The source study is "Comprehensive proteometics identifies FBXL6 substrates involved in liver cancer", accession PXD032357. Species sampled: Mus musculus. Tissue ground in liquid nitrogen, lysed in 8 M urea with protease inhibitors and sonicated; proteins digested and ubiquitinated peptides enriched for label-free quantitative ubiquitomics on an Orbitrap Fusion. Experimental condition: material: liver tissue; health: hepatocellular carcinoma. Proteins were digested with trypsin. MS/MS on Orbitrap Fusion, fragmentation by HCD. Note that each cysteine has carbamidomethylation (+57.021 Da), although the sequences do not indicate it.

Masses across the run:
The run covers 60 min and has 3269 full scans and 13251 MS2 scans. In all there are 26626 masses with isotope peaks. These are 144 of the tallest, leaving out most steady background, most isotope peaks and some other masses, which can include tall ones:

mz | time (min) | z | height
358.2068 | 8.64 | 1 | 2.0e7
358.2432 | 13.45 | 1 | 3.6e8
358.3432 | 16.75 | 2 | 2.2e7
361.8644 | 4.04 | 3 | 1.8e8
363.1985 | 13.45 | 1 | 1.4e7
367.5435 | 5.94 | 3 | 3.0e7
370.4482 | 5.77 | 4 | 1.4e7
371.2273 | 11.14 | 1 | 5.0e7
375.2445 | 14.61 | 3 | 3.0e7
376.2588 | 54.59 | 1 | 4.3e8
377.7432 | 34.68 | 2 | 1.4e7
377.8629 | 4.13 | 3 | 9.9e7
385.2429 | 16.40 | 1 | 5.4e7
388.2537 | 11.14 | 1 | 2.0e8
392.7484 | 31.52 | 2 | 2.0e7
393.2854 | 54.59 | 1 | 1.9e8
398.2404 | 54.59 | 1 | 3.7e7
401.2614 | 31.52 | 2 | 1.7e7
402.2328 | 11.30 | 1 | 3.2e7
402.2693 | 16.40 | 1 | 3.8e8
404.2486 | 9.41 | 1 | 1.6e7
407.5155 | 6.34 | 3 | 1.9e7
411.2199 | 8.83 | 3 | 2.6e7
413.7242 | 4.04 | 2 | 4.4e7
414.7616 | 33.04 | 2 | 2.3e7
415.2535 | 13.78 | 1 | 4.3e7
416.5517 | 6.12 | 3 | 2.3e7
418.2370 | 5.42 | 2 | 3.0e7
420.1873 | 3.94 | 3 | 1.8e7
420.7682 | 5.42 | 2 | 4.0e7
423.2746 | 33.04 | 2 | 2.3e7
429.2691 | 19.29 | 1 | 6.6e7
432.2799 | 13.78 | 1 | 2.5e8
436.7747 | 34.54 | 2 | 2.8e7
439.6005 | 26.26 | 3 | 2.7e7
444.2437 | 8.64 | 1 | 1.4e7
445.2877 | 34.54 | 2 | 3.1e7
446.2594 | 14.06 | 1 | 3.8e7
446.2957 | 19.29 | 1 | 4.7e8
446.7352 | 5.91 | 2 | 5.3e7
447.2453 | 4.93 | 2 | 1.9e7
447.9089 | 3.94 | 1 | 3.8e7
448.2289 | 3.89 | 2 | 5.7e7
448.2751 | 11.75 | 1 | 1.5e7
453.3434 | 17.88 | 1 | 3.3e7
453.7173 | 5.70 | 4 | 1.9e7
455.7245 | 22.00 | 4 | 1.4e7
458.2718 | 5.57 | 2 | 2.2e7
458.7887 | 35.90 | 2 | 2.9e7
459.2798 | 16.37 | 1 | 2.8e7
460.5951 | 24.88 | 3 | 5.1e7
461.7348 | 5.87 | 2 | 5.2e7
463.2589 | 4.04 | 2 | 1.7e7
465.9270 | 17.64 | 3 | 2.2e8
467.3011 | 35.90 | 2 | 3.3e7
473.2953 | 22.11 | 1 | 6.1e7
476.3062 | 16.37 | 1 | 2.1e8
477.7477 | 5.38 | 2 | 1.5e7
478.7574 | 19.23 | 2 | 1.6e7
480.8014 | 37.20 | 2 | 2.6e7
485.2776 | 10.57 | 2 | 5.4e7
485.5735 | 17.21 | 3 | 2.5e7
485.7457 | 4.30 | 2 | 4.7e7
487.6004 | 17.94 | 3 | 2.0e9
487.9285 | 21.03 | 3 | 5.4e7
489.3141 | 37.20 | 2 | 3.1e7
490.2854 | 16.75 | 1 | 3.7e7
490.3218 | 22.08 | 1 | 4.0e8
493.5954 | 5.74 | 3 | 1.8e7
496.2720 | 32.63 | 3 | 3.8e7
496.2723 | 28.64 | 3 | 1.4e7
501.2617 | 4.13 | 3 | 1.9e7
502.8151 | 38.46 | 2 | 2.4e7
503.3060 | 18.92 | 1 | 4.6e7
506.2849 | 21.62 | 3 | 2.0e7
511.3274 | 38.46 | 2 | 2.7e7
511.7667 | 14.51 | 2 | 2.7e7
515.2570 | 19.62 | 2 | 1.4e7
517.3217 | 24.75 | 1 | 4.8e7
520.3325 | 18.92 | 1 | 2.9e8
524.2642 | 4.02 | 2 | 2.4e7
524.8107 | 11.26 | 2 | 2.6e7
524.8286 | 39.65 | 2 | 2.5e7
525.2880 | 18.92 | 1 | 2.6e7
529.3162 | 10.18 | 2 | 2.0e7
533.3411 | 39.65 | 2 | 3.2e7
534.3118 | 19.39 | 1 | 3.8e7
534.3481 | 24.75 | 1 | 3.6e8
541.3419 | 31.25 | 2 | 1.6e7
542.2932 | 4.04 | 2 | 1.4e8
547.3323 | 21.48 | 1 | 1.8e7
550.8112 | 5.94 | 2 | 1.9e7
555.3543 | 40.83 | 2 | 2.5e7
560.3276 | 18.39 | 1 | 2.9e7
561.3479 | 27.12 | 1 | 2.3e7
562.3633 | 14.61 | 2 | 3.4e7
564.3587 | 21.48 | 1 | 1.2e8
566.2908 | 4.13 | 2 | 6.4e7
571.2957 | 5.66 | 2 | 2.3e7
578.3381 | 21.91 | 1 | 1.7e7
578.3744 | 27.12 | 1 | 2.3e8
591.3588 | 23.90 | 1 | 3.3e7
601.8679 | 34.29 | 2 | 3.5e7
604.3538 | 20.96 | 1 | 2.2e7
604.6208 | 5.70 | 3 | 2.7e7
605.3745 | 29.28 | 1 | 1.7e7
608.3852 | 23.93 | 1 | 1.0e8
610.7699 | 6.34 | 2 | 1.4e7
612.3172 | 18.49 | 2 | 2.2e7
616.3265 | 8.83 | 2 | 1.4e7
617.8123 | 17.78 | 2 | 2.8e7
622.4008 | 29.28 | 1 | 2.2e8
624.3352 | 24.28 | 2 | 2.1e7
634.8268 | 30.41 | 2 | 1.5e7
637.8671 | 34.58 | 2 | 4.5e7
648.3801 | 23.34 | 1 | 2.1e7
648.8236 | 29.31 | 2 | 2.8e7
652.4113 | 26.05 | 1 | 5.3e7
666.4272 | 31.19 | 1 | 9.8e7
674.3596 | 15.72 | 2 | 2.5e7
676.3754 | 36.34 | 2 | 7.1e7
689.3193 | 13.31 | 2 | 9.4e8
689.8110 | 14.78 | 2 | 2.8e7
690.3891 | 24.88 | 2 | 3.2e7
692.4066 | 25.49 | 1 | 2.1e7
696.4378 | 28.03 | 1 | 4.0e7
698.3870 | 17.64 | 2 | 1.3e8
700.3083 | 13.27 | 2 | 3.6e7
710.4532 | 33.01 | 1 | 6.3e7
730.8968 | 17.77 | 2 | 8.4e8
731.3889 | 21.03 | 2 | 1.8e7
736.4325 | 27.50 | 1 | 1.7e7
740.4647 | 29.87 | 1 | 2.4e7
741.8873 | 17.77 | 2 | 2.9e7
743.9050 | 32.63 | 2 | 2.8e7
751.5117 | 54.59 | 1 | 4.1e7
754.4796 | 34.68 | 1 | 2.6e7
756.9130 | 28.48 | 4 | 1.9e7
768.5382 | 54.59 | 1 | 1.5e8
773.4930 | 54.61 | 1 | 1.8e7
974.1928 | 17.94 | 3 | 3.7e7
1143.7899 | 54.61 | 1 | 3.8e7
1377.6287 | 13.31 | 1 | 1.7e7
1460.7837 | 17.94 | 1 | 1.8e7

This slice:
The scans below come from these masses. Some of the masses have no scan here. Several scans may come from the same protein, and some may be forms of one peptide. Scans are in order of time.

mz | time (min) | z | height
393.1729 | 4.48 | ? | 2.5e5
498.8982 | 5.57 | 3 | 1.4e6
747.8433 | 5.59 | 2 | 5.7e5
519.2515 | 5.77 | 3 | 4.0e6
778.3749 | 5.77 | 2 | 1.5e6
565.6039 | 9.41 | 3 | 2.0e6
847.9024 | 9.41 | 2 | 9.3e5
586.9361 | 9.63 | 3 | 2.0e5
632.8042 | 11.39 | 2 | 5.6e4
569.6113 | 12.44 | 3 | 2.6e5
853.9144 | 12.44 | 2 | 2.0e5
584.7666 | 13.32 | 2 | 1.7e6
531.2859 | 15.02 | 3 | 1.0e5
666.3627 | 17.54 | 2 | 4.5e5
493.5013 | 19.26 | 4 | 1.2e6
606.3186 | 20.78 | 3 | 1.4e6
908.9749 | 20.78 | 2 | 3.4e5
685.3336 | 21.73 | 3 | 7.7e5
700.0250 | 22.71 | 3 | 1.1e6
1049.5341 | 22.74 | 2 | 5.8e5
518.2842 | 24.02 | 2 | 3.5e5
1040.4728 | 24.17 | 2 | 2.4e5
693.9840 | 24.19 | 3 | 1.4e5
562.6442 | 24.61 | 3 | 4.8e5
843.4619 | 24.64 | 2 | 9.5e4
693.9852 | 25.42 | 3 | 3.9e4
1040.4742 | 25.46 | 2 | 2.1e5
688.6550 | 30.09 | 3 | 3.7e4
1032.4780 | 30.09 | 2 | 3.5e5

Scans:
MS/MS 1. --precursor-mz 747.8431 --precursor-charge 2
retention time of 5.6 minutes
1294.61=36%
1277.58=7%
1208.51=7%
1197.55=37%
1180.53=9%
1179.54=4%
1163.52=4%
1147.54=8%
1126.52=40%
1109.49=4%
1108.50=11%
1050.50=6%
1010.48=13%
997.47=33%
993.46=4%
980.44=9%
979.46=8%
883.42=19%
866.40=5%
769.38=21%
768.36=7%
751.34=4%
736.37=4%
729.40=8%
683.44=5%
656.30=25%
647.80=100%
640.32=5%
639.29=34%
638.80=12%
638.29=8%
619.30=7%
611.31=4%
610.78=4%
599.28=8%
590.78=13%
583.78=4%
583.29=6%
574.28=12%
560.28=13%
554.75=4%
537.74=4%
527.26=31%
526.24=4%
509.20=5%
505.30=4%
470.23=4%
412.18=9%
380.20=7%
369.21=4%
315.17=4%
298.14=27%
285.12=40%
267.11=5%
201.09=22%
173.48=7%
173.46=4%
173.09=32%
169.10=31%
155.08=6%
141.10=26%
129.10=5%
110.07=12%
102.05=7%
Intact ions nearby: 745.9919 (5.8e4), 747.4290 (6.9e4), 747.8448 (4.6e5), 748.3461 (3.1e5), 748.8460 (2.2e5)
Call: AEPAENNLEK[GG]HE - secure, 99%
Fragment assignments: 102.05 -> immonium E, 110.07 -> immonium H, 141.10 -> int(PA-CO), 169.10 -> int(PA), 173.09 -> a2, 201.09 -> b2, 267.11 -> y2-H2O, 285.12 -> y2, 298.14 -> b3, 380.20 -> int(K[GG]H), 412.18 -> int(PAEN), 527.26 -> y3, 554.75 -> y8-H2O^2+, 599.28 -> y9^2+, 638.29 -> y4-H2O, 638.80 -> y10-H2O^2+, 639.29 -> y10-NH3^2+, 647.80 -> y10^2+, 656.30 -> y4, 769.38 -> y5, 866.40 -> y6-NH3, 883.42 -> y6, 979.46 -> y7-H2O, 980.44 -> y7-NH3, 997.47 -> y7, 1108.50 -> y8-H2O, 1109.49 -> y8-NH3, 1126.52 -> y8, 1179.54 -> y9-H2O, 1180.53 -> y9-NH3, 1197.55 -> y9, 1277.58 -> y10-NH3, 1294.61 -> y10

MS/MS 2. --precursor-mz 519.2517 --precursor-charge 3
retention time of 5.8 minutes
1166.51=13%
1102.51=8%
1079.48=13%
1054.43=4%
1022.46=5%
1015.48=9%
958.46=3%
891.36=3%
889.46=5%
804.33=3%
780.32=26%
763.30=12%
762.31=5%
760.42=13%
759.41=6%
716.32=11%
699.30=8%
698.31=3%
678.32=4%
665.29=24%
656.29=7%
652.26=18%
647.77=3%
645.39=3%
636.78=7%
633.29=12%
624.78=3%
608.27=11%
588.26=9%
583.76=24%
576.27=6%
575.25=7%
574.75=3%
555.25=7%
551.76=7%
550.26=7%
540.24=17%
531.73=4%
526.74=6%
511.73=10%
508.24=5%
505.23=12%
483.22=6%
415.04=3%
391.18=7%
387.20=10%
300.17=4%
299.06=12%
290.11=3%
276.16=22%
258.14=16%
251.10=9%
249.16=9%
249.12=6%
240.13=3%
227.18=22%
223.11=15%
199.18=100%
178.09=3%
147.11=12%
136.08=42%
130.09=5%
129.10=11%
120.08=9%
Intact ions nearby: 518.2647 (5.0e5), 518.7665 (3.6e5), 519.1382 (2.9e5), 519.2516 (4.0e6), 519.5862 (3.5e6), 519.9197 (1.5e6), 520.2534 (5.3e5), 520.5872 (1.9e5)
Call: LIYSGK[GG]QM[Oxidation]NDEK - secure, 99%
Fragment assignments: 129.10 -> y1-H2O, 130.09 -> y1-NH3, 136.08 -> immonium Y, 147.11 -> y1, 199.18 -> a2, 223.11 -> int(YS-CO), 227.18 -> b2, 251.10 -> int(YS), 258.14 -> y2-H2O, 276.16 -> y2, 300.17 -> int(GK[GG]), 387.20 -> int(SGK[GG]), 391.18 -> y3, 505.23 -> y4, 508.24 -> y8-CH4SO^2+, 511.73 -> y7^2+, 531.73 -> y8-NH3^2+, 540.24 -> y8^2+, 550.26 -> int(YSGK[GG]), 551.76 -> y9-CH4SO^2+, 574.75 -> y9-H2O^2+, 575.25 -> y9-NH3^2+, 583.76 -> y9^2+, 588.26 -> y5-CH4SO, 633.29 -> y10-CH4SO^2+, 652.26 -> y5, 656.29 -> y10-H2O^2+, 665.29 -> y10^2+, 716.32 -> y6-CH4SO, 762.31 -> y6-H2O, 763.30 -> y6-NH3, 780.32 -> y6, 958.46 -> y7-CH4SO, 1015.48 -> y8-CH4SO, 1022.46 -> y7, 1079.48 -> y8, 1102.51 -> y9-CH4SO, 1166.51 -> y9

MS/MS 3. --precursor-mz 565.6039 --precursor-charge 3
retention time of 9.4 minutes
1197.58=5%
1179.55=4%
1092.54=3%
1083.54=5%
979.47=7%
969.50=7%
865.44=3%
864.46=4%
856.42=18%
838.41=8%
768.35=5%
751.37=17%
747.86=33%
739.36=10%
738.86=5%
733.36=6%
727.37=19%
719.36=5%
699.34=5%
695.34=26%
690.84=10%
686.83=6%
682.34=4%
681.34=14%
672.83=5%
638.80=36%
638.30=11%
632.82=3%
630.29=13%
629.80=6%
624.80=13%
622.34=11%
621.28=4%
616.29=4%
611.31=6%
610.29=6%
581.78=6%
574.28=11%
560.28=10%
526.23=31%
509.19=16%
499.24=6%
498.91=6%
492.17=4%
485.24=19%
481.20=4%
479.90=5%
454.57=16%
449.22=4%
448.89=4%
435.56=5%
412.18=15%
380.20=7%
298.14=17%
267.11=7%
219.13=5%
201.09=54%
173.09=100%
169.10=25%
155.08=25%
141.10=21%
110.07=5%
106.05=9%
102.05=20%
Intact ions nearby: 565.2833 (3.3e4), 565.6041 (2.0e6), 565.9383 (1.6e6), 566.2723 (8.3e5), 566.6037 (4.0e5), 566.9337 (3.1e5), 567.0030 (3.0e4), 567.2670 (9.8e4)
Against scan 1, this peptide measures about 200.12 Da heavier. Shared peaks include that scan's b2 and b3. Shifted by that mass: scan 1's y2 to 485.24 (y4 here), y3 to 727.37 (y5 here), y4 to 856.42 (y6 here), y5 to 969.50 (y7 here), y6 to 1083.54 (y8 here).
Call: AEPAENNLEK[GG]HELS - secure, 99%
Fragment assignments: 102.05 -> immonium E, 106.05 -> y1, 110.07 -> immonium H, 141.10 -> int(PA-CO), 169.10 -> int(PA), 173.09 -> a2, 201.09 -> b2, 219.13 -> y2, 267.11 -> int(HE), 298.14 -> b3, 380.20 -> int(K[GG]H), 412.18 -> int(PAEN), 485.24 -> y4, 498.91 -> y12^3+, 499.24 -> y12^3+ isotope, 526.23 -> int(PAENN), 699.34 -> y11^2+, 727.37 -> y5, 738.86 -> y12-H2O^2+, 739.36 -> y12-NH3^2+, 747.86 -> y12^2+, 838.41 -> y6-H2O, 856.42 -> y6, 969.50 -> y7, 1083.54 -> y8, 1197.58 -> y9

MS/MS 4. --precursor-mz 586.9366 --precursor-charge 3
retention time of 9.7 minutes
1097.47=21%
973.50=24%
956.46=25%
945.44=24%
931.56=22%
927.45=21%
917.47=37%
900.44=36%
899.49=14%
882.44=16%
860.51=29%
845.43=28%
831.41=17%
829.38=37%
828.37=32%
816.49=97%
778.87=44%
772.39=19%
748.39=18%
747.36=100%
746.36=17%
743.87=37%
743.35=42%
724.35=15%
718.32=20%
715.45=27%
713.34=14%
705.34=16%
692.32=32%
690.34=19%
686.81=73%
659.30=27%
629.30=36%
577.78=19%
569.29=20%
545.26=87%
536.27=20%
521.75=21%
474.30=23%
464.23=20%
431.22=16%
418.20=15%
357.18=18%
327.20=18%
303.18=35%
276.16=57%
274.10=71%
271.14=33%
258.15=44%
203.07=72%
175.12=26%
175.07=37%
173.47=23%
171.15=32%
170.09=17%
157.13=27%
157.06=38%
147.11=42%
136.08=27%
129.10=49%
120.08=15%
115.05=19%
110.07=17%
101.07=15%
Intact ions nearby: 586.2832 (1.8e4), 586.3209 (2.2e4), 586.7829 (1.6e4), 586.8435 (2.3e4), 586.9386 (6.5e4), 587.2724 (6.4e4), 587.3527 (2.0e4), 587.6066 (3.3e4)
Call: SDALDGEK[GG]HFPGDEK - secure, 99%
Fragment assignments: 110.07 -> immonium H, 120.08 -> immonium F, 129.10 -> y1-H2O, 147.11 -> y1, 175.07 -> a2, 203.07 -> b2, 258.15 -> y2-H2O, 274.10 -> b3, 276.16 -> y2, 536.27 -> y8^2+, 545.26 -> y5, 629.30 -> y10^2+, 686.81 -> y11^2+, 692.32 -> y6, 743.35 -> y12^2+, 778.87 -> y13^2+, 829.38 -> y7

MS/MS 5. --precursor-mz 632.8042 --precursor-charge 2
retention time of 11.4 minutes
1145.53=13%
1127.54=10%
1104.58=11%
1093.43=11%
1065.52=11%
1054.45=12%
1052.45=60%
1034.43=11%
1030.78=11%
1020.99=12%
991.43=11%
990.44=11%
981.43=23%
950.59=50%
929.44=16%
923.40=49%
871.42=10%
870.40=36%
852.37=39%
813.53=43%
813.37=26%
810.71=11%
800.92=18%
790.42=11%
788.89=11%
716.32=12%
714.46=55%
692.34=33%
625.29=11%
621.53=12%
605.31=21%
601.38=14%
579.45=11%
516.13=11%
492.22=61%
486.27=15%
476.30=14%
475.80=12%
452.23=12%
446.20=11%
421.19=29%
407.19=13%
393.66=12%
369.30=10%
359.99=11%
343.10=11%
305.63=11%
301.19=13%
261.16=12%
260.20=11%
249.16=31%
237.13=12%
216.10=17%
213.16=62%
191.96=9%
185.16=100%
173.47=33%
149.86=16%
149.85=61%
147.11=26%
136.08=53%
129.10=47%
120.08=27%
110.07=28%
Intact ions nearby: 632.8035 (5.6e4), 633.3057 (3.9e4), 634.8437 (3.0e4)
Call: VLEACSIACNK - secure, 99%
Fragment assignments: 129.10 -> y1-H2O, 147.11 -> y1, 185.16 -> a2, 213.16 -> b2, 261.16 -> y2, 421.19 -> y3, 492.22 -> y4, 605.31 -> y5, 692.34 -> y6, 852.37 -> y7, 923.40 -> y8, 1034.43 -> y9-H2O, 1052.45 -> y9

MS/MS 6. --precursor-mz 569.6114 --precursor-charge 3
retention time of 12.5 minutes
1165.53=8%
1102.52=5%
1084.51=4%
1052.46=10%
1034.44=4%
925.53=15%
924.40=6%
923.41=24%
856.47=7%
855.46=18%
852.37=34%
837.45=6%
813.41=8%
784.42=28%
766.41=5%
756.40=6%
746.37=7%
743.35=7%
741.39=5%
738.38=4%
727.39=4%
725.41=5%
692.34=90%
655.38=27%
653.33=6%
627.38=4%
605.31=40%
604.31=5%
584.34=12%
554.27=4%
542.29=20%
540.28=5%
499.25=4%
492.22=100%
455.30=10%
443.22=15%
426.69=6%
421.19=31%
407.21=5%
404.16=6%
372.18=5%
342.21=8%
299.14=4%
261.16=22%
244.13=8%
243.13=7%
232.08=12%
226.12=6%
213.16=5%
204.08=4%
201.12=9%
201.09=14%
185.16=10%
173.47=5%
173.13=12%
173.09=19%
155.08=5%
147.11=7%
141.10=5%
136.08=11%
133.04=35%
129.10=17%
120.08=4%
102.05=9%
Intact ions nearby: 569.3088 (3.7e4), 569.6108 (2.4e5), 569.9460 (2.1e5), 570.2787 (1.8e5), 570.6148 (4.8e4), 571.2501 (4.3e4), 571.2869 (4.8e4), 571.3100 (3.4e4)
Against scan 5, this peptide measures about 442.22 Da heavier. The peaks in common include that scan's y2, y3, y4, y5, y6, y7, y8 and y9. Moved by the same mass: scan 5's b2 to 655.38 (b5 here).
Call: AEK[GG]VLEACSIACNK - secure, 99%
Fragment assignments: 102.05 -> immonium E, 129.10 -> y1-H2O, 133.04 -> immonium C(cam), 147.11 -> y1, 173.09 -> a2, 173.13 -> int(SI-CO), 185.16 -> int(VL-CO), 201.09 -> b2, 201.12 -> int(SI), 204.08 -> int(AC-CO), 213.16 -> int(VL), 232.08 -> int(AC), 243.13 -> int(LE), 244.13 -> y2-NH3, 261.16 -> y2, 342.21 -> int(K[GG]V), 404.16 -> y3-NH3, 421.19 -> y3, 426.69 -> y7^2+, 443.22 -> b3, 455.30 -> int(K[GG]VL), 492.22 -> y4, 542.29 -> b4, 584.34 -> int(EK[GG]VL), 605.31 -> y5, 627.38 -> a5, 655.38 -> b5, 692.34 -> y6, 766.41 -> b6-H2O, 784.42 -> b6, 837.45 -> b7-H2O, 852.37 -> y7, 855.46 -> b7, 923.41 -> y8, 1034.44 -> y9-H2O, 1052.46 -> y9, 1084.51 -> b9-H2O, 1102.52 -> b9, 1165.53 -> y10

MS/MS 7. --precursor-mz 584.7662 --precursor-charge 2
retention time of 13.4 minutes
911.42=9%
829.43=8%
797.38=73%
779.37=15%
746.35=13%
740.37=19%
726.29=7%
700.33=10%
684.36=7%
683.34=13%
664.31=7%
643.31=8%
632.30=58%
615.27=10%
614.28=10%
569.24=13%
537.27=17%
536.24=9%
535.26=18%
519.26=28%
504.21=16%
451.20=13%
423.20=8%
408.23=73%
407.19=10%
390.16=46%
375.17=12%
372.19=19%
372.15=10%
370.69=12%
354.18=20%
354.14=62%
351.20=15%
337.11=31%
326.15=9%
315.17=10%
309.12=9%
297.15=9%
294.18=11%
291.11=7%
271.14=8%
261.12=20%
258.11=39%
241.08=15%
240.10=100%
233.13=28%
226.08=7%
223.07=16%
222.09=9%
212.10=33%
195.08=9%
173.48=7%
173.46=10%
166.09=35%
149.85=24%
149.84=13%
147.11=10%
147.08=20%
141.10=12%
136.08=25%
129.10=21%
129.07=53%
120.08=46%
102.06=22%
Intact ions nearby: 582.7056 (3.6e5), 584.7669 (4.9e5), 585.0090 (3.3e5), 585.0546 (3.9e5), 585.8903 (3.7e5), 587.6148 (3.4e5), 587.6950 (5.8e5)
Call: EQNPYEK[GG]F - secure, 99%
Fragment assignments: 102.06 -> a1, 120.08 -> immonium F, 136.08 -> immonium Y, 166.09 -> y1, 212.10 -> int(NP), 233.13 -> int(PY-CO), 240.10 -> b2-H2O, 241.08 -> b2-NH3, 258.11 -> b2, 261.12 -> int(PY), 354.14 -> b3-H2O, 372.15 -> b3, 375.17 -> int(NPY), 390.16 -> int(PYE), 408.23 -> y2, 451.20 -> b4-H2O, 504.21 -> int(NPYE), 519.26 -> y3-H2O, 535.26 -> int(YEK[GG]), 537.27 -> y3, 632.30 -> int(PYEK[GG]), 700.33 -> y4, 779.37 -> y5-H2O, 797.38 -> y5, 911.42 -> y6

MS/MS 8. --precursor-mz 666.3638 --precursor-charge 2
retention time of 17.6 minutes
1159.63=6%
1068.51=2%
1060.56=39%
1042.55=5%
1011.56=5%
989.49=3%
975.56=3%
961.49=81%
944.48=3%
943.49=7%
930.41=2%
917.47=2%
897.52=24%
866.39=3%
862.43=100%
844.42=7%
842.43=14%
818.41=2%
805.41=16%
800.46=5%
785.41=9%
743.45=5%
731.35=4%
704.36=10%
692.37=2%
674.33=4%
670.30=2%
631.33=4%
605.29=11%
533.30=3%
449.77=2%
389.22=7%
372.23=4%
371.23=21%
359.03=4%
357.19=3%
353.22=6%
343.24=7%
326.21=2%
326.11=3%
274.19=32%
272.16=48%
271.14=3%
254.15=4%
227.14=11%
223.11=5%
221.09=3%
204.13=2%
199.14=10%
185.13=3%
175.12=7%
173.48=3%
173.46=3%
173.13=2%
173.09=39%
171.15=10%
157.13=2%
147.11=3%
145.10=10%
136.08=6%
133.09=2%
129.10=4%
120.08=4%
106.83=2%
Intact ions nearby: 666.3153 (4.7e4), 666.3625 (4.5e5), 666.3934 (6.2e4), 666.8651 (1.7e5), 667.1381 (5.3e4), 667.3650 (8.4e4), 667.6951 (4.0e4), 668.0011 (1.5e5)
Call: TAVVVGTVTDDVR - secure, 99%
Fragment assignments: 145.10 -> a2, 171.15 -> int(VV-CO), 173.09 -> b2, 175.12 -> y1, 199.14 -> int(VV), 254.15 -> b3-H2O, 272.16 -> b3, 274.19 -> y2, 343.24 -> a4, 353.22 -> b4-H2O, 371.23 -> b4, 389.22 -> y3, 605.29 -> y5, 704.36 -> y6, 805.41 -> y7, 844.42 -> y8-H2O, 862.43 -> y8, 961.49 -> y9, 1042.55 -> y10-H2O, 1060.56 -> y10, 1159.63 -> y11

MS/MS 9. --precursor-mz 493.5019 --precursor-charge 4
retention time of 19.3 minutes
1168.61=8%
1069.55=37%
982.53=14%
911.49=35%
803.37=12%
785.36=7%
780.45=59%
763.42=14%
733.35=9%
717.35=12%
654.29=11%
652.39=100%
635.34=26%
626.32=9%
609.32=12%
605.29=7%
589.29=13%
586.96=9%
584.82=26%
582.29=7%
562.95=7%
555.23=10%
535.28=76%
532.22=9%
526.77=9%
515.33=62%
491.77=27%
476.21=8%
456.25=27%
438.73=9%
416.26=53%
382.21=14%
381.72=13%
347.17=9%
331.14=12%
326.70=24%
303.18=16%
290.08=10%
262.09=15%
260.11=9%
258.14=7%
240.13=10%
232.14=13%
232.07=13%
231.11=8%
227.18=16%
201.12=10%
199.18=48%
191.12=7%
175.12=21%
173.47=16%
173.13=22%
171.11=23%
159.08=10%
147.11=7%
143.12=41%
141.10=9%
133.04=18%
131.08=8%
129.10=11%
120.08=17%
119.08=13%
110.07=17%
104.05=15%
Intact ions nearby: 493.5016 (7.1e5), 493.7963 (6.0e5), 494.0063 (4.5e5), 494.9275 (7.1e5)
Call: VACEK[GG]TVSAMQHVLQR - secure, 99%
Fragment assignments: 104.05 -> immonium M, 110.07 -> immonium H, 131.08 -> int(SA-CO), 133.04 -> immonium C(cam), 143.12 -> a2, 159.08 -> int(SA), 171.11 -> b2, 173.13 -> int(TV-CO), 175.12 -> y1, 201.12 -> int(TV), 232.07 -> int(AC), 240.13 -> int(VSA-H2O), 258.14 -> int(VSA), 260.11 -> int(MQ), 262.09 -> int(CE-CO), 290.08 -> int(CE), 303.18 -> y2, 326.70 -> y5^2+, 331.14 -> b3, 382.21 -> y6-NH3^2+, 416.26 -> y3, 456.25 -> y7^2+, 491.77 -> y8^2+, 515.33 -> y4, 526.77 -> y9-NH3^2+, 532.22 -> int(CEK[GG]), 535.28 -> y9^2+, 584.82 -> y10^2+, 635.34 -> y11^2+, 652.39 -> y5, 763.42 -> y6-NH3, 780.45 -> y6, 785.36 -> b6-H2O, 803.37 -> b6, 911.49 -> y7, 982.53 -> y8, 1069.55 -> y9, 1168.61 -> y10

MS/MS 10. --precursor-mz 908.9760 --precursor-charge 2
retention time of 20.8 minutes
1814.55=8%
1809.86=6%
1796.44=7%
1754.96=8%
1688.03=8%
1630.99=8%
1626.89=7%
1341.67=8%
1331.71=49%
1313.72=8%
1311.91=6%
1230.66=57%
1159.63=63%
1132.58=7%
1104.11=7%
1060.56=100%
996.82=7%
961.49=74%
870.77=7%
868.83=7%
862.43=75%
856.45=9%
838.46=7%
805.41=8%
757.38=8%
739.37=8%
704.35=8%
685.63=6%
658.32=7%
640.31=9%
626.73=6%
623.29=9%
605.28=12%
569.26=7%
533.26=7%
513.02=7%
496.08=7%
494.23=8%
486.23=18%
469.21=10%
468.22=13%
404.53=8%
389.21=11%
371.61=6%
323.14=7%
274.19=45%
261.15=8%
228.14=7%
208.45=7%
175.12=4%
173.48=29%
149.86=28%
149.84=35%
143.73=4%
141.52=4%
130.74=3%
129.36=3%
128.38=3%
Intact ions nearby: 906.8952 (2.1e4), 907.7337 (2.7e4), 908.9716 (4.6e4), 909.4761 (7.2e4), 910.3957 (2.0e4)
Compared with scan 8, this peptide measures about 485.22 Da heavier. Recurring here: that scan's y3, y5, y6, y7, y8, y9, y10 and y11. Shifted by that mass: that scan's b2 to 658.32 (b5 here), b3 to 757.38 (b6 here), b4 to 856.45 (b7 here).
Call: ENK[GG]TAVVVGTVTDDVR - secure, 99%
Fragment assignments: 175.12 -> y1, 274.19 -> y2, 389.21 -> y3, 468.22 -> b3-H2O, 469.21 -> b3-NH3, 486.23 -> b3, 569.26 -> b4-H2O, 605.28 -> y5, 640.31 -> b5-H2O, 658.32 -> b5, 704.35 -> y6, 739.37 -> b6-H2O, 757.38 -> b6, 805.41 -> y7, 856.45 -> b7, 862.43 -> y8, 961.49 -> y9, 1060.56 -> y10, 1159.63 -> y11, 1230.66 -> y12, 1313.72 -> b12, 1331.71 -> y13

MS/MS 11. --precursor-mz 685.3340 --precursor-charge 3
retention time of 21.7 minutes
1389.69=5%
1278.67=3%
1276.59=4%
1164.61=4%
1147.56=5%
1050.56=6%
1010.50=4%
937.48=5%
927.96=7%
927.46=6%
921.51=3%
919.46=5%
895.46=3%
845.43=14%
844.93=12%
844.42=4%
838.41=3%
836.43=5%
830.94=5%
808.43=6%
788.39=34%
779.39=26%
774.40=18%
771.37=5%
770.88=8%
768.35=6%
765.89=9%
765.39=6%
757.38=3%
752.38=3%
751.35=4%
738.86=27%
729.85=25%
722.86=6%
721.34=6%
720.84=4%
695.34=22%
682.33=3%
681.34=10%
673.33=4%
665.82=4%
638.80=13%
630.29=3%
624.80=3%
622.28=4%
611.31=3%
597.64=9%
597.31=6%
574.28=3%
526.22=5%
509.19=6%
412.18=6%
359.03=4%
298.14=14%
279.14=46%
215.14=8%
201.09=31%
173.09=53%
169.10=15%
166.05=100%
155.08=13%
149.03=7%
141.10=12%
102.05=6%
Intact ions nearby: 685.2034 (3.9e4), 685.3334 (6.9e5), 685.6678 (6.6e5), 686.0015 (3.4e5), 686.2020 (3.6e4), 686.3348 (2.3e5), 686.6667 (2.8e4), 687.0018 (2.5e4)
Compared with scan 3, this peptide measures about 359.19 Da heavier. Recurring here: scan 3's b2 and b3. Moved by the same mass, divided by the ion's charge: that scan's y4 to 844.42 (y7 here), y12^2+ to 927.46 (y15^2+ here).
Call: AEPAENNLEK[GG]HELSVIM[Oxidation] - probable, 90%
Fragment assignments: 102.05 -> immonium E, 166.05 -> y1, 173.09 -> a2, 201.09 -> b2, 215.14 -> y2-CH4SO, 279.14 -> y2, 298.14 -> b3, 412.18 -> int(PAEN), 526.22 -> int(PAENN), 844.42 -> y7, 895.46 -> y15-CH4SO^2+, 927.46 -> y15^2+, 927.96 -> y15^2+ isotope

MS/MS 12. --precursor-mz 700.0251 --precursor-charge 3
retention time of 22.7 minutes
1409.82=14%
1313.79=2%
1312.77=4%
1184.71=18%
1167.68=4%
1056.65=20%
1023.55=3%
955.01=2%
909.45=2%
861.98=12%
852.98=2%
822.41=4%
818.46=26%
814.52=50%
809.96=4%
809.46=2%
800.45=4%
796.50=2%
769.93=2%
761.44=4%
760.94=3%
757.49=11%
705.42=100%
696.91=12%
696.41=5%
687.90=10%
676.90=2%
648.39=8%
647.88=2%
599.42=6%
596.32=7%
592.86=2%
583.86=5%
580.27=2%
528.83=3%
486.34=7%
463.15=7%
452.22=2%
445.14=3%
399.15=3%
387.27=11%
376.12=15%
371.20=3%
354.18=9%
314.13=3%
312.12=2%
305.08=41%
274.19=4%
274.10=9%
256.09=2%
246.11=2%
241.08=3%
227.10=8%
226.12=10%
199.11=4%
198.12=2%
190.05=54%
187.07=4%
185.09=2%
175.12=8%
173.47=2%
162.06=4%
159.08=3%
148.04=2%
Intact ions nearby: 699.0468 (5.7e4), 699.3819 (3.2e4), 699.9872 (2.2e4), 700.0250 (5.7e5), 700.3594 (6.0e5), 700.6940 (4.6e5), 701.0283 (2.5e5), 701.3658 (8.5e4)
Call: [Acetyl]-M[Oxidation]DASPEPQQK[GG]GGTLVLVR - secure, 99%
Fragment assignments: 159.08 -> int(AS), 162.06 -> a1, 175.12 -> y1, 185.09 -> int(SP), 187.07 -> int(DA), 190.05 -> b1, 198.12 -> int(PQ-CO), 199.11 -> int(PE-CO), 226.12 -> int(PQ), 227.10 -> int(PE), 241.08 -> b2-CH4SO, 256.09 -> int(DAS-H2O), 274.10 -> int(DAS), 274.19 -> y2, 305.08 -> b2, 312.12 -> b3-CH4SO, 314.13 -> int(SPE), 354.18 -> int(PQQ), 371.20 -> int(QK[GG]), 376.12 -> b3, 387.27 -> y3, 399.15 -> b4-CH4SO, 445.14 -> b4-H2O, 452.22 -> int(PEPQ), 463.15 -> b4, 486.34 -> y4, 528.83 -> y9^2+, 583.86 -> y10-H2O^2+, 592.86 -> y10^2+, 596.32 -> int(PQQK[GG]), 599.42 -> y5, 647.88 -> y11-H2O^2+, 696.41 -> y12-H2O^2+, 696.91 -> y12-NH3^2+, 705.42 -> y12^2+, 757.49 -> y7, 760.94 -> y13-H2O^2+, 761.44 -> y13-H2O^2+ isotope, 769.93 -> y13^2+, 796.50 -> y8-H2O, 809.46 -> y14-H2O^2+, 809.96 -> y14-H2O^2+ isotope, 814.52 -> y8, 818.46 -> y14^2+, 822.41 -> int(PEPQQK[GG]), 852.98 -> y15-H2O^2+, 861.98 -> y15^2+, 955.01 -> y17^2+, 1056.65 -> y9, 1167.68 -> y10-NH3, 1184.71 -> y10, 1312.77 -> y11, 1409.82 -> y12

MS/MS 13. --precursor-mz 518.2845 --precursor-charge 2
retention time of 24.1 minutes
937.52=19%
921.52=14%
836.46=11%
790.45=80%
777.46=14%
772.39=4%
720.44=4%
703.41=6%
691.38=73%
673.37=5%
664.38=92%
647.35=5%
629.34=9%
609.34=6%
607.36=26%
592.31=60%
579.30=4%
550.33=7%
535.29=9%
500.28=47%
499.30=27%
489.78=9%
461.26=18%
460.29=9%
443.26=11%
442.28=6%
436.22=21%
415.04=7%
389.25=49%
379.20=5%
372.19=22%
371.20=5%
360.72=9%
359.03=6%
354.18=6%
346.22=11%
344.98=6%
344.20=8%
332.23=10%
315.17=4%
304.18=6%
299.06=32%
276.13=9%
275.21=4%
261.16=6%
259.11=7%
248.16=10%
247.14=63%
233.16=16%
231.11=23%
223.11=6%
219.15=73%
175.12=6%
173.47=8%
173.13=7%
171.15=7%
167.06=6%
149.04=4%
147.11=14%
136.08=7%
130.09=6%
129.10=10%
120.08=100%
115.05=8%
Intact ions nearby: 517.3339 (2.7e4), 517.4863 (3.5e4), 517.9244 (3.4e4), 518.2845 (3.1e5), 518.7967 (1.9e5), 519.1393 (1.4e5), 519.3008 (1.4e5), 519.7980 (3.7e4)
Call: [Gln->pyro-Glu]-QFLFQK[GG]K - probable, 95%
Fragment assignments: 120.08 -> immonium F, 129.10 -> y1-H2O, 130.09 -> y1-NH3, 147.11 -> y1, 231.11 -> a2, 259.11 -> b2, 344.20 -> a3, 354.18 -> b3-H2O, 372.19 -> b3, 389.25 -> y2, 436.22 -> b6-H2O^2+, 499.30 -> y3-H2O, 500.28 -> y3-NH3, 647.35 -> y4-NH3, 664.38 -> y4, 777.46 -> y5
Probably co-isolated: VFVVGVGMTK/2 at m/z 518.80, with 247.14 -> b2, 248.16 -> y2, 379.20 -> y3, 535.29 -> y5, 592.31 -> y6, 691.38 -> y7, 790.45 -> y8, 937.52 -> y9

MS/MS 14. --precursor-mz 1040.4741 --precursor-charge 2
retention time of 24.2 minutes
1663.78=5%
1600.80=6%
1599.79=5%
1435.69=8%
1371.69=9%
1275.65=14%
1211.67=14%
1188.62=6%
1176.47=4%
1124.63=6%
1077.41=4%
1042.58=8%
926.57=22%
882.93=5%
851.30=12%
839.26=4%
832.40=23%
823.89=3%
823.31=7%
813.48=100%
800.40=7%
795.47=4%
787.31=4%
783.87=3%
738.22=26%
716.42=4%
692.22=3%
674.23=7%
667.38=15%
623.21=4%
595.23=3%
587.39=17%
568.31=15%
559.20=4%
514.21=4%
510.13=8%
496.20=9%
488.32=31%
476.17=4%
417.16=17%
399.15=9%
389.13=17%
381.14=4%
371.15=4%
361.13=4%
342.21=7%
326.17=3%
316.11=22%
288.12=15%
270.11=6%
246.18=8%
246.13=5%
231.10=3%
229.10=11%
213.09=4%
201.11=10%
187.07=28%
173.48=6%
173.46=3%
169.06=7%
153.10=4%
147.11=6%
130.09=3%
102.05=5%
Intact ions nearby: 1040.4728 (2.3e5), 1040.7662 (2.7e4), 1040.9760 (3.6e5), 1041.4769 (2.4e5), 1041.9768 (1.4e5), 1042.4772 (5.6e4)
Call: [Acetyl]-SGETPMCSM[Oxidation]DLPEVK[GG]VK - secure, 99%
Fragment assignments: 102.05 -> a1, 130.09 -> y1-NH3, 147.11 -> y1, 169.06 -> b2-H2O, 187.07 -> b2, 201.11 -> int(PM-CO), 213.09 -> int(ET-H2O), 229.10 -> int(PM), 231.10 -> int(ET), 246.18 -> y2, 288.12 -> a3, 316.11 -> b3, 326.17 -> int(DLP), 342.21 -> int(VK[GG]), 389.13 -> int(PMC), 399.15 -> b4-H2O, 417.16 -> b4, 476.17 -> int(PMCS), 488.32 -> y3, 496.20 -> b5-H2O, 510.13 -> int(CSM[Oxidation]D), 514.21 -> b5, 568.31 -> int(PEVK[GG]), 587.39 -> y4, 667.38 -> int(PEVK[GG]V), 716.42 -> y5, 738.22 -> int(PMCSM[Oxidation]D), 783.87 -> y12^2+, 795.47 -> y6-H2O, 800.40 -> y13-CH4SO^2+, 813.48 -> y6, 823.89 -> y13-NH3^2+, 832.40 -> y13^2+, 882.93 -> y14^2+, 926.57 -> y7, 1124.63 -> y9-CH4SO, 1188.62 -> y9, 1211.67 -> y10-CH4SO, 1275.65 -> y10, 1371.69 -> y11-CH4SO, 1435.69 -> y11, 1599.79 -> y13-CH4SO, 1600.80 -> y13-CH4SO isotope, 1663.78 -> y13

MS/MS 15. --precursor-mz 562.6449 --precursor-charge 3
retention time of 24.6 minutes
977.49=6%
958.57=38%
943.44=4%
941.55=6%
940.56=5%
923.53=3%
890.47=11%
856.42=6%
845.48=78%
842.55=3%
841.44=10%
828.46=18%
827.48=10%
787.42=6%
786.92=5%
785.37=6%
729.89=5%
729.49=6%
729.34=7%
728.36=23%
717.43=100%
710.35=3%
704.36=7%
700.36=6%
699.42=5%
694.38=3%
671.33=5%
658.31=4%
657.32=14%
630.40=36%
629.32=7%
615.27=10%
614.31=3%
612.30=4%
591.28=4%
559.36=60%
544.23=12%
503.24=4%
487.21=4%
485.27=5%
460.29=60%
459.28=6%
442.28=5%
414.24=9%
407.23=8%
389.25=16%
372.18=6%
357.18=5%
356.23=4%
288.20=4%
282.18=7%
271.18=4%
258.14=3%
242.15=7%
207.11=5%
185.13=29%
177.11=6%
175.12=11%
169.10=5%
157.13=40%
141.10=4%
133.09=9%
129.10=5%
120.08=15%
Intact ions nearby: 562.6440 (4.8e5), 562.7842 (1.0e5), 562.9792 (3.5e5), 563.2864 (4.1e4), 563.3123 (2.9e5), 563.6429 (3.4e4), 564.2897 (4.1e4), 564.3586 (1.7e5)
Call: LAGDEK[GG]IQSAVATLR - secure, 99%
Fragment assignments: 157.13 -> a2, 175.12 -> y1, 185.13 -> b2, 242.15 -> b3, 258.14 -> int(SAV), 271.18 -> y2-NH3, 288.20 -> y2, 356.23 -> int(K[GG]I), 357.18 -> b4, 389.25 -> y3, 414.24 -> y8-H2O^2+, 442.28 -> y4-H2O, 460.29 -> y4, 485.27 -> int(EK[GG]I), 487.21 -> int(DEK[GG]), 544.23 -> int(GDEK[GG]), 559.36 -> y5, 630.40 -> y6, 699.42 -> y7-H2O, 710.35 -> b6-H2O, 717.43 -> y7, 728.36 -> b6, 786.92 -> y14^2+, 787.42 -> y14^2+ isotope, 827.48 -> y8-H2O, 828.46 -> y8-NH3, 841.44 -> b7, 845.48 -> y8, 940.56 -> y9-H2O, 958.57 -> y9

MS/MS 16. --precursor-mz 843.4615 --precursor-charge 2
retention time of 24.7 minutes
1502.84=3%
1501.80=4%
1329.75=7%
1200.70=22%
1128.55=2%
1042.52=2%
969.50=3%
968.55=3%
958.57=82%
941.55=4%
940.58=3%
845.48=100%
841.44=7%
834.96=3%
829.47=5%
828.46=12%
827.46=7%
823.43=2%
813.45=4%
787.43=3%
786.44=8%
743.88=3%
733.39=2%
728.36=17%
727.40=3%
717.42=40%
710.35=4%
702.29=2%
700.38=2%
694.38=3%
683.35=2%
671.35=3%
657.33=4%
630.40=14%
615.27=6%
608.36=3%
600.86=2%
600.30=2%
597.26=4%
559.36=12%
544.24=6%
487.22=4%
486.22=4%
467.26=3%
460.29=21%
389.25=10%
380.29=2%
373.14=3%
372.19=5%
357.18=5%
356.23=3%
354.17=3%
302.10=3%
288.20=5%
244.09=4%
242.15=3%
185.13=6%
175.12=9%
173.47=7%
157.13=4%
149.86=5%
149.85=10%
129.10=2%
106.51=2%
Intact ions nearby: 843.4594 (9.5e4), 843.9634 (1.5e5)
Same neutral mass as scan 15, at another charge and at about the same time. The peaks in common include scan 15's y2, y3, y4, y5, y6, y7, y8 and y9.
Call: LAGDEK[GG]IQSAVATLR - secure, 99%
Fragment assignments: 157.13 -> a2, 175.12 -> y1, 185.13 -> b2, 242.15 -> b3, 244.09 -> int(AGD), 288.20 -> y2, 302.10 -> int(GDE), 354.17 -> int(EK[GG]-H2O), 356.23 -> int(K[GG]I), 357.18 -> b4, 372.19 -> int(EK[GG]), 373.14 -> int(AGDE), 389.25 -> y3, 460.29 -> y4, 486.22 -> b5, 487.22 -> int(DEK[GG]), 544.24 -> int(GDEK[GG]), 559.36 -> y5, 600.30 -> int(DEK[GG]I), 600.86 -> y10^2+, 630.40 -> y6, 710.35 -> b6-H2O, 717.42 -> y7, 728.36 -> b6, 813.45 -> a7, 823.43 -> b7-H2O, 827.46 -> y8-H2O, 828.46 -> y8-NH3, 834.96 -> parent-NH3^2+, 841.44 -> b7, 845.48 -> y8, 941.55 -> y9-NH3, 958.57 -> y9, 969.50 -> b8, 1200.70 -> y10, 1329.75 -> y11, 1501.80 -> y13

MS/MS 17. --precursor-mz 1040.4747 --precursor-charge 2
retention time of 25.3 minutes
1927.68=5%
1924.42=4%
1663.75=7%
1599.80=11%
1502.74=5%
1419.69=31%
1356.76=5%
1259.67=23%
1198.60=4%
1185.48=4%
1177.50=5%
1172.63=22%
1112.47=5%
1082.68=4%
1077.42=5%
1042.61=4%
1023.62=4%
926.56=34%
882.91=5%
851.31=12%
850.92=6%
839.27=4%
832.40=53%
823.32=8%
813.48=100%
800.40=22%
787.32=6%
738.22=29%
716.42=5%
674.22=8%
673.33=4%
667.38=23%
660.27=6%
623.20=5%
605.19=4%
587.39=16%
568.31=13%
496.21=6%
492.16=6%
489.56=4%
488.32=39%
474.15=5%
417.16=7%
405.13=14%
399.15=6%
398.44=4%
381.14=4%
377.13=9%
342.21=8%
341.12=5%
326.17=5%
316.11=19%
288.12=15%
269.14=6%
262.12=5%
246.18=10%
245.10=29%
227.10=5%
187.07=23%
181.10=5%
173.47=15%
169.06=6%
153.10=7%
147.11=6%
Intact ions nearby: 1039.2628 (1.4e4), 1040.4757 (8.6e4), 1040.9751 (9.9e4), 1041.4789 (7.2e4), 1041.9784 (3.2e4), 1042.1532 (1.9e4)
Same precursor as scan 14. A modification may sit on another residue here, which would move the fragments between the two sites. Shared peaks include scan 14's y3, y4, y5, y6, y7, y13, y13^2+ and y14^2+.
Call: [Acetyl]-SGETPM[Oxidation]CSMDLPEVK[GG]VK - secure, 99%
Fragment assignments: 147.11 -> y1, 169.06 -> b2-H2O, 187.07 -> b2, 227.10 -> int(PE), 245.10 -> int(PM[Oxidation]), 246.18 -> y2, 288.12 -> a3, 316.11 -> b3, 326.17 -> int(DLP), 342.21 -> int(VK[GG]), 399.15 -> b4-H2O, 405.13 -> int(PM[Oxidation]C), 417.16 -> b4, 488.32 -> y3, 492.16 -> int(PM[Oxidation]CS), 496.21 -> b5-H2O, 568.31 -> int(PEVK[GG]), 587.39 -> y4, 623.20 -> int(PM[Oxidation]CSM), 667.38 -> int(PEVK[GG]V), 716.42 -> y5, 738.22 -> int(PM[Oxidation]CSMD), 800.40 -> y13-CH4SO^2+, 813.48 -> y6, 832.40 -> y13^2+, 850.92 -> y14-CH4SO^2+, 882.91 -> y14^2+, 926.56 -> y7, 1172.63 -> y9, 1259.67 -> y10, 1419.69 -> y11, 1502.74 -> y12-CH4SO, 1663.75 -> y13

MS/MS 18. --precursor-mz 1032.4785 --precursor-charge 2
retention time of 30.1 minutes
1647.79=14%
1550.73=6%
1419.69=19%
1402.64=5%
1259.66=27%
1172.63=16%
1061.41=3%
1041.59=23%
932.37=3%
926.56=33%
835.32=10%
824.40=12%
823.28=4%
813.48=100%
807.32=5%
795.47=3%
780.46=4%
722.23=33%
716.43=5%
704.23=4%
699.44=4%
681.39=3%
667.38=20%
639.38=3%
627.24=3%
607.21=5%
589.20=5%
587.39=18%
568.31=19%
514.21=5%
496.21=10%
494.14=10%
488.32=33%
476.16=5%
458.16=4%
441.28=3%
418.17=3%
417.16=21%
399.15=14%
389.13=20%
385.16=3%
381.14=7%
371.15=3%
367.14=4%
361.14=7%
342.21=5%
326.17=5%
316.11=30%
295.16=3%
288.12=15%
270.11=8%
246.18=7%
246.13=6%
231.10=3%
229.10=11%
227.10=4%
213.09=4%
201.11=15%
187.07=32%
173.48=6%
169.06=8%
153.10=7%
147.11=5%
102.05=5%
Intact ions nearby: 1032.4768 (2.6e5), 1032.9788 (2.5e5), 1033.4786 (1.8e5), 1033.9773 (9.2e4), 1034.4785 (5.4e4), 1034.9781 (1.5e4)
Against scan 14, this peptide measures about 15.99 Da lighter. Recurring here: scan 14's b5, y1, y2, y3, y4, y5, y6 and y7. Moved by the same mass, divided by the ion's charge: scan 14's y9 to 1172.63, y10 to 1259.66, y11 to 1419.69, y13 to 1647.79, y13^2+ to 824.40.
Call: [Acetyl]-SGETPMCSMDLPEVK[GG]VK - secure, 99%
Fragment assignments: 102.05 -> a1, 147.11 -> y1, 169.06 -> b2-H2O, 187.07 -> b2, 201.11 -> int(PM-CO), 213.09 -> int(ET-H2O), 227.10 -> int(PE), 229.10 -> int(PM), 231.10 -> int(ET), 246.18 -> y2, 288.12 -> a3, 316.11 -> b3, 326.17 -> int(DLP), 342.21 -> int(VK[GG]), 389.13 -> int(PMC), 399.15 -> b4-H2O, 417.16 -> b4, 441.28 -> int(VK[GG]V), 476.16 -> int(PMCS), 488.32 -> y3, 494.14 -> int(CSMD), 496.21 -> b5-H2O, 514.21 -> b5, 568.31 -> int(PEVK[GG]), 587.39 -> y4, 627.24 -> b6-H2O, 667.38 -> int(PEVK[GG]V), 716.43 -> y5, 722.23 -> int(PMCSMD), 795.47 -> y6-H2O, 813.48 -> y6, 824.40 -> y13^2+, 926.56 -> y7, 1041.59 -> y8, 1172.63 -> y9, 1259.66 -> y10, 1419.69 -> y11, 1550.73 -> y12, 1647.79 -> y13

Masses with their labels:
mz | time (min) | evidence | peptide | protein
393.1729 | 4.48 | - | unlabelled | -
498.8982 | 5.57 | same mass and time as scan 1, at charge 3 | AEPAENNLEK[GG]HE | Aqp9
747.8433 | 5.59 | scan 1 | AEPAENNLEK[GG]HE | Aqp9
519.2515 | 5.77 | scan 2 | LIYSGK[GG]QM[Oxidation]NDEK | Nedd8
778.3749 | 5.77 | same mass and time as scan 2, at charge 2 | LIYSGK[GG]QM[Oxidation]NDEK | Nedd8
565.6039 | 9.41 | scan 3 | AEPAENNLEK[GG]HELS | Aqp9
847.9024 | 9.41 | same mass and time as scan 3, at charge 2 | AEPAENNLEK[GG]HELS | Aqp9
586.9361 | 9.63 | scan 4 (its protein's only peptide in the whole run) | SDALDGEK[GG]HFPGDEK | Cd300ld3 (rests on one peptide)
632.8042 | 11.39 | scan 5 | VLEACSIACNK | Shmt1
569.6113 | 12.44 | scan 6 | AEK[GG]VLEACSIACNK | Shmt1
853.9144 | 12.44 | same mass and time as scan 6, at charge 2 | AEK[GG]VLEACSIACNK | Shmt1
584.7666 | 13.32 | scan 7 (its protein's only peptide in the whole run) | EQNPYEK[GG]F | Pttg1ip (rests on one peptide)
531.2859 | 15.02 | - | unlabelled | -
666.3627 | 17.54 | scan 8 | TAVVVGTVTDDVR | Rpl18
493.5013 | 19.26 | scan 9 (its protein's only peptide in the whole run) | VACEK[GG]TVSAMQHVLQR | Pdxk (rests on one peptide)
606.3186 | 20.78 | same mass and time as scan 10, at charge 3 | ENK[GG]TAVVVGTVTDDVR | Rpl18
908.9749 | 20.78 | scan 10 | ENK[GG]TAVVVGTVTDDVR | Rpl18
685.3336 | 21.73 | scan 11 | AEPAENNLEK[GG]HELSVIM[Oxidation] | Aqp9
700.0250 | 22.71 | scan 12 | [Acetyl]-M[Oxidation]DASPEPQQK[GG]GGTLVLVR | Slc26a1
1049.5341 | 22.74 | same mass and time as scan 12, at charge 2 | [Acetyl]-M[Oxidation]DASPEPQQK[GG]GGTLVLVR | Slc26a1
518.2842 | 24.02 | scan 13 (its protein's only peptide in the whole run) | [Gln->pyro-Glu]-QFLFQK[GG]K | Uba2 (rests on one peptide)
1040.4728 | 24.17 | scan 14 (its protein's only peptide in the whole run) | [Acetyl]-SGETPMCSM[Oxidation]DLPEVK[GG]VK | Aqp8 (rests on one peptide)
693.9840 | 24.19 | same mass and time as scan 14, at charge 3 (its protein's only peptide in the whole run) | [Acetyl]-SGETPMCSM[Oxidation]DLPEVK[GG]VK | Aqp8 (rests on one peptide)
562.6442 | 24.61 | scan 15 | LAGDEK[GG]IQSAVATLR | Shmt1
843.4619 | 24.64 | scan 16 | LAGDEK[GG]IQSAVATLR | Shmt1
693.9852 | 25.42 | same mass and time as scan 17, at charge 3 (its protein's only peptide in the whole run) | [Acetyl]-SGETPM[Oxidation]CSMDLPEVK[GG]VK | Aqp8 (rests on one peptide)
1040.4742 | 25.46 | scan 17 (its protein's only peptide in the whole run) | [Acetyl]-SGETPM[Oxidation]CSMDLPEVK[GG]VK | Aqp8 (rests on one peptide)
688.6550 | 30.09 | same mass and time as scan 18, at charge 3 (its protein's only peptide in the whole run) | [Acetyl]-SGETPMCSMDLPEVK[GG]VK | Aqp8 (rests on one peptide)
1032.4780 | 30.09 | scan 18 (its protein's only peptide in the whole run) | [Acetyl]-SGETPMCSMDLPEVK[GG]VK | Aqp8 (rests on one peptide)

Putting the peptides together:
- Scans 1, 3 and 11: 3 peptides of Aquaporin-9 (Aqp9, Q9JJJ3). These scans cover residues 279-295 of its 295 residues.
- Scans 5, 6, 15 and 16: 3 peptides of Serine hydroxymethyltransferase, cytosolic (Shmt1, P50431). These scans cover residues 367-380 and 446-460 of its 478 residues.
- Scans 8 and 10: 2 peptides of Large ribosomal subunit protein eL18 (Rpl18, P35980). These scans cover residues 76-91 of its 188 residues.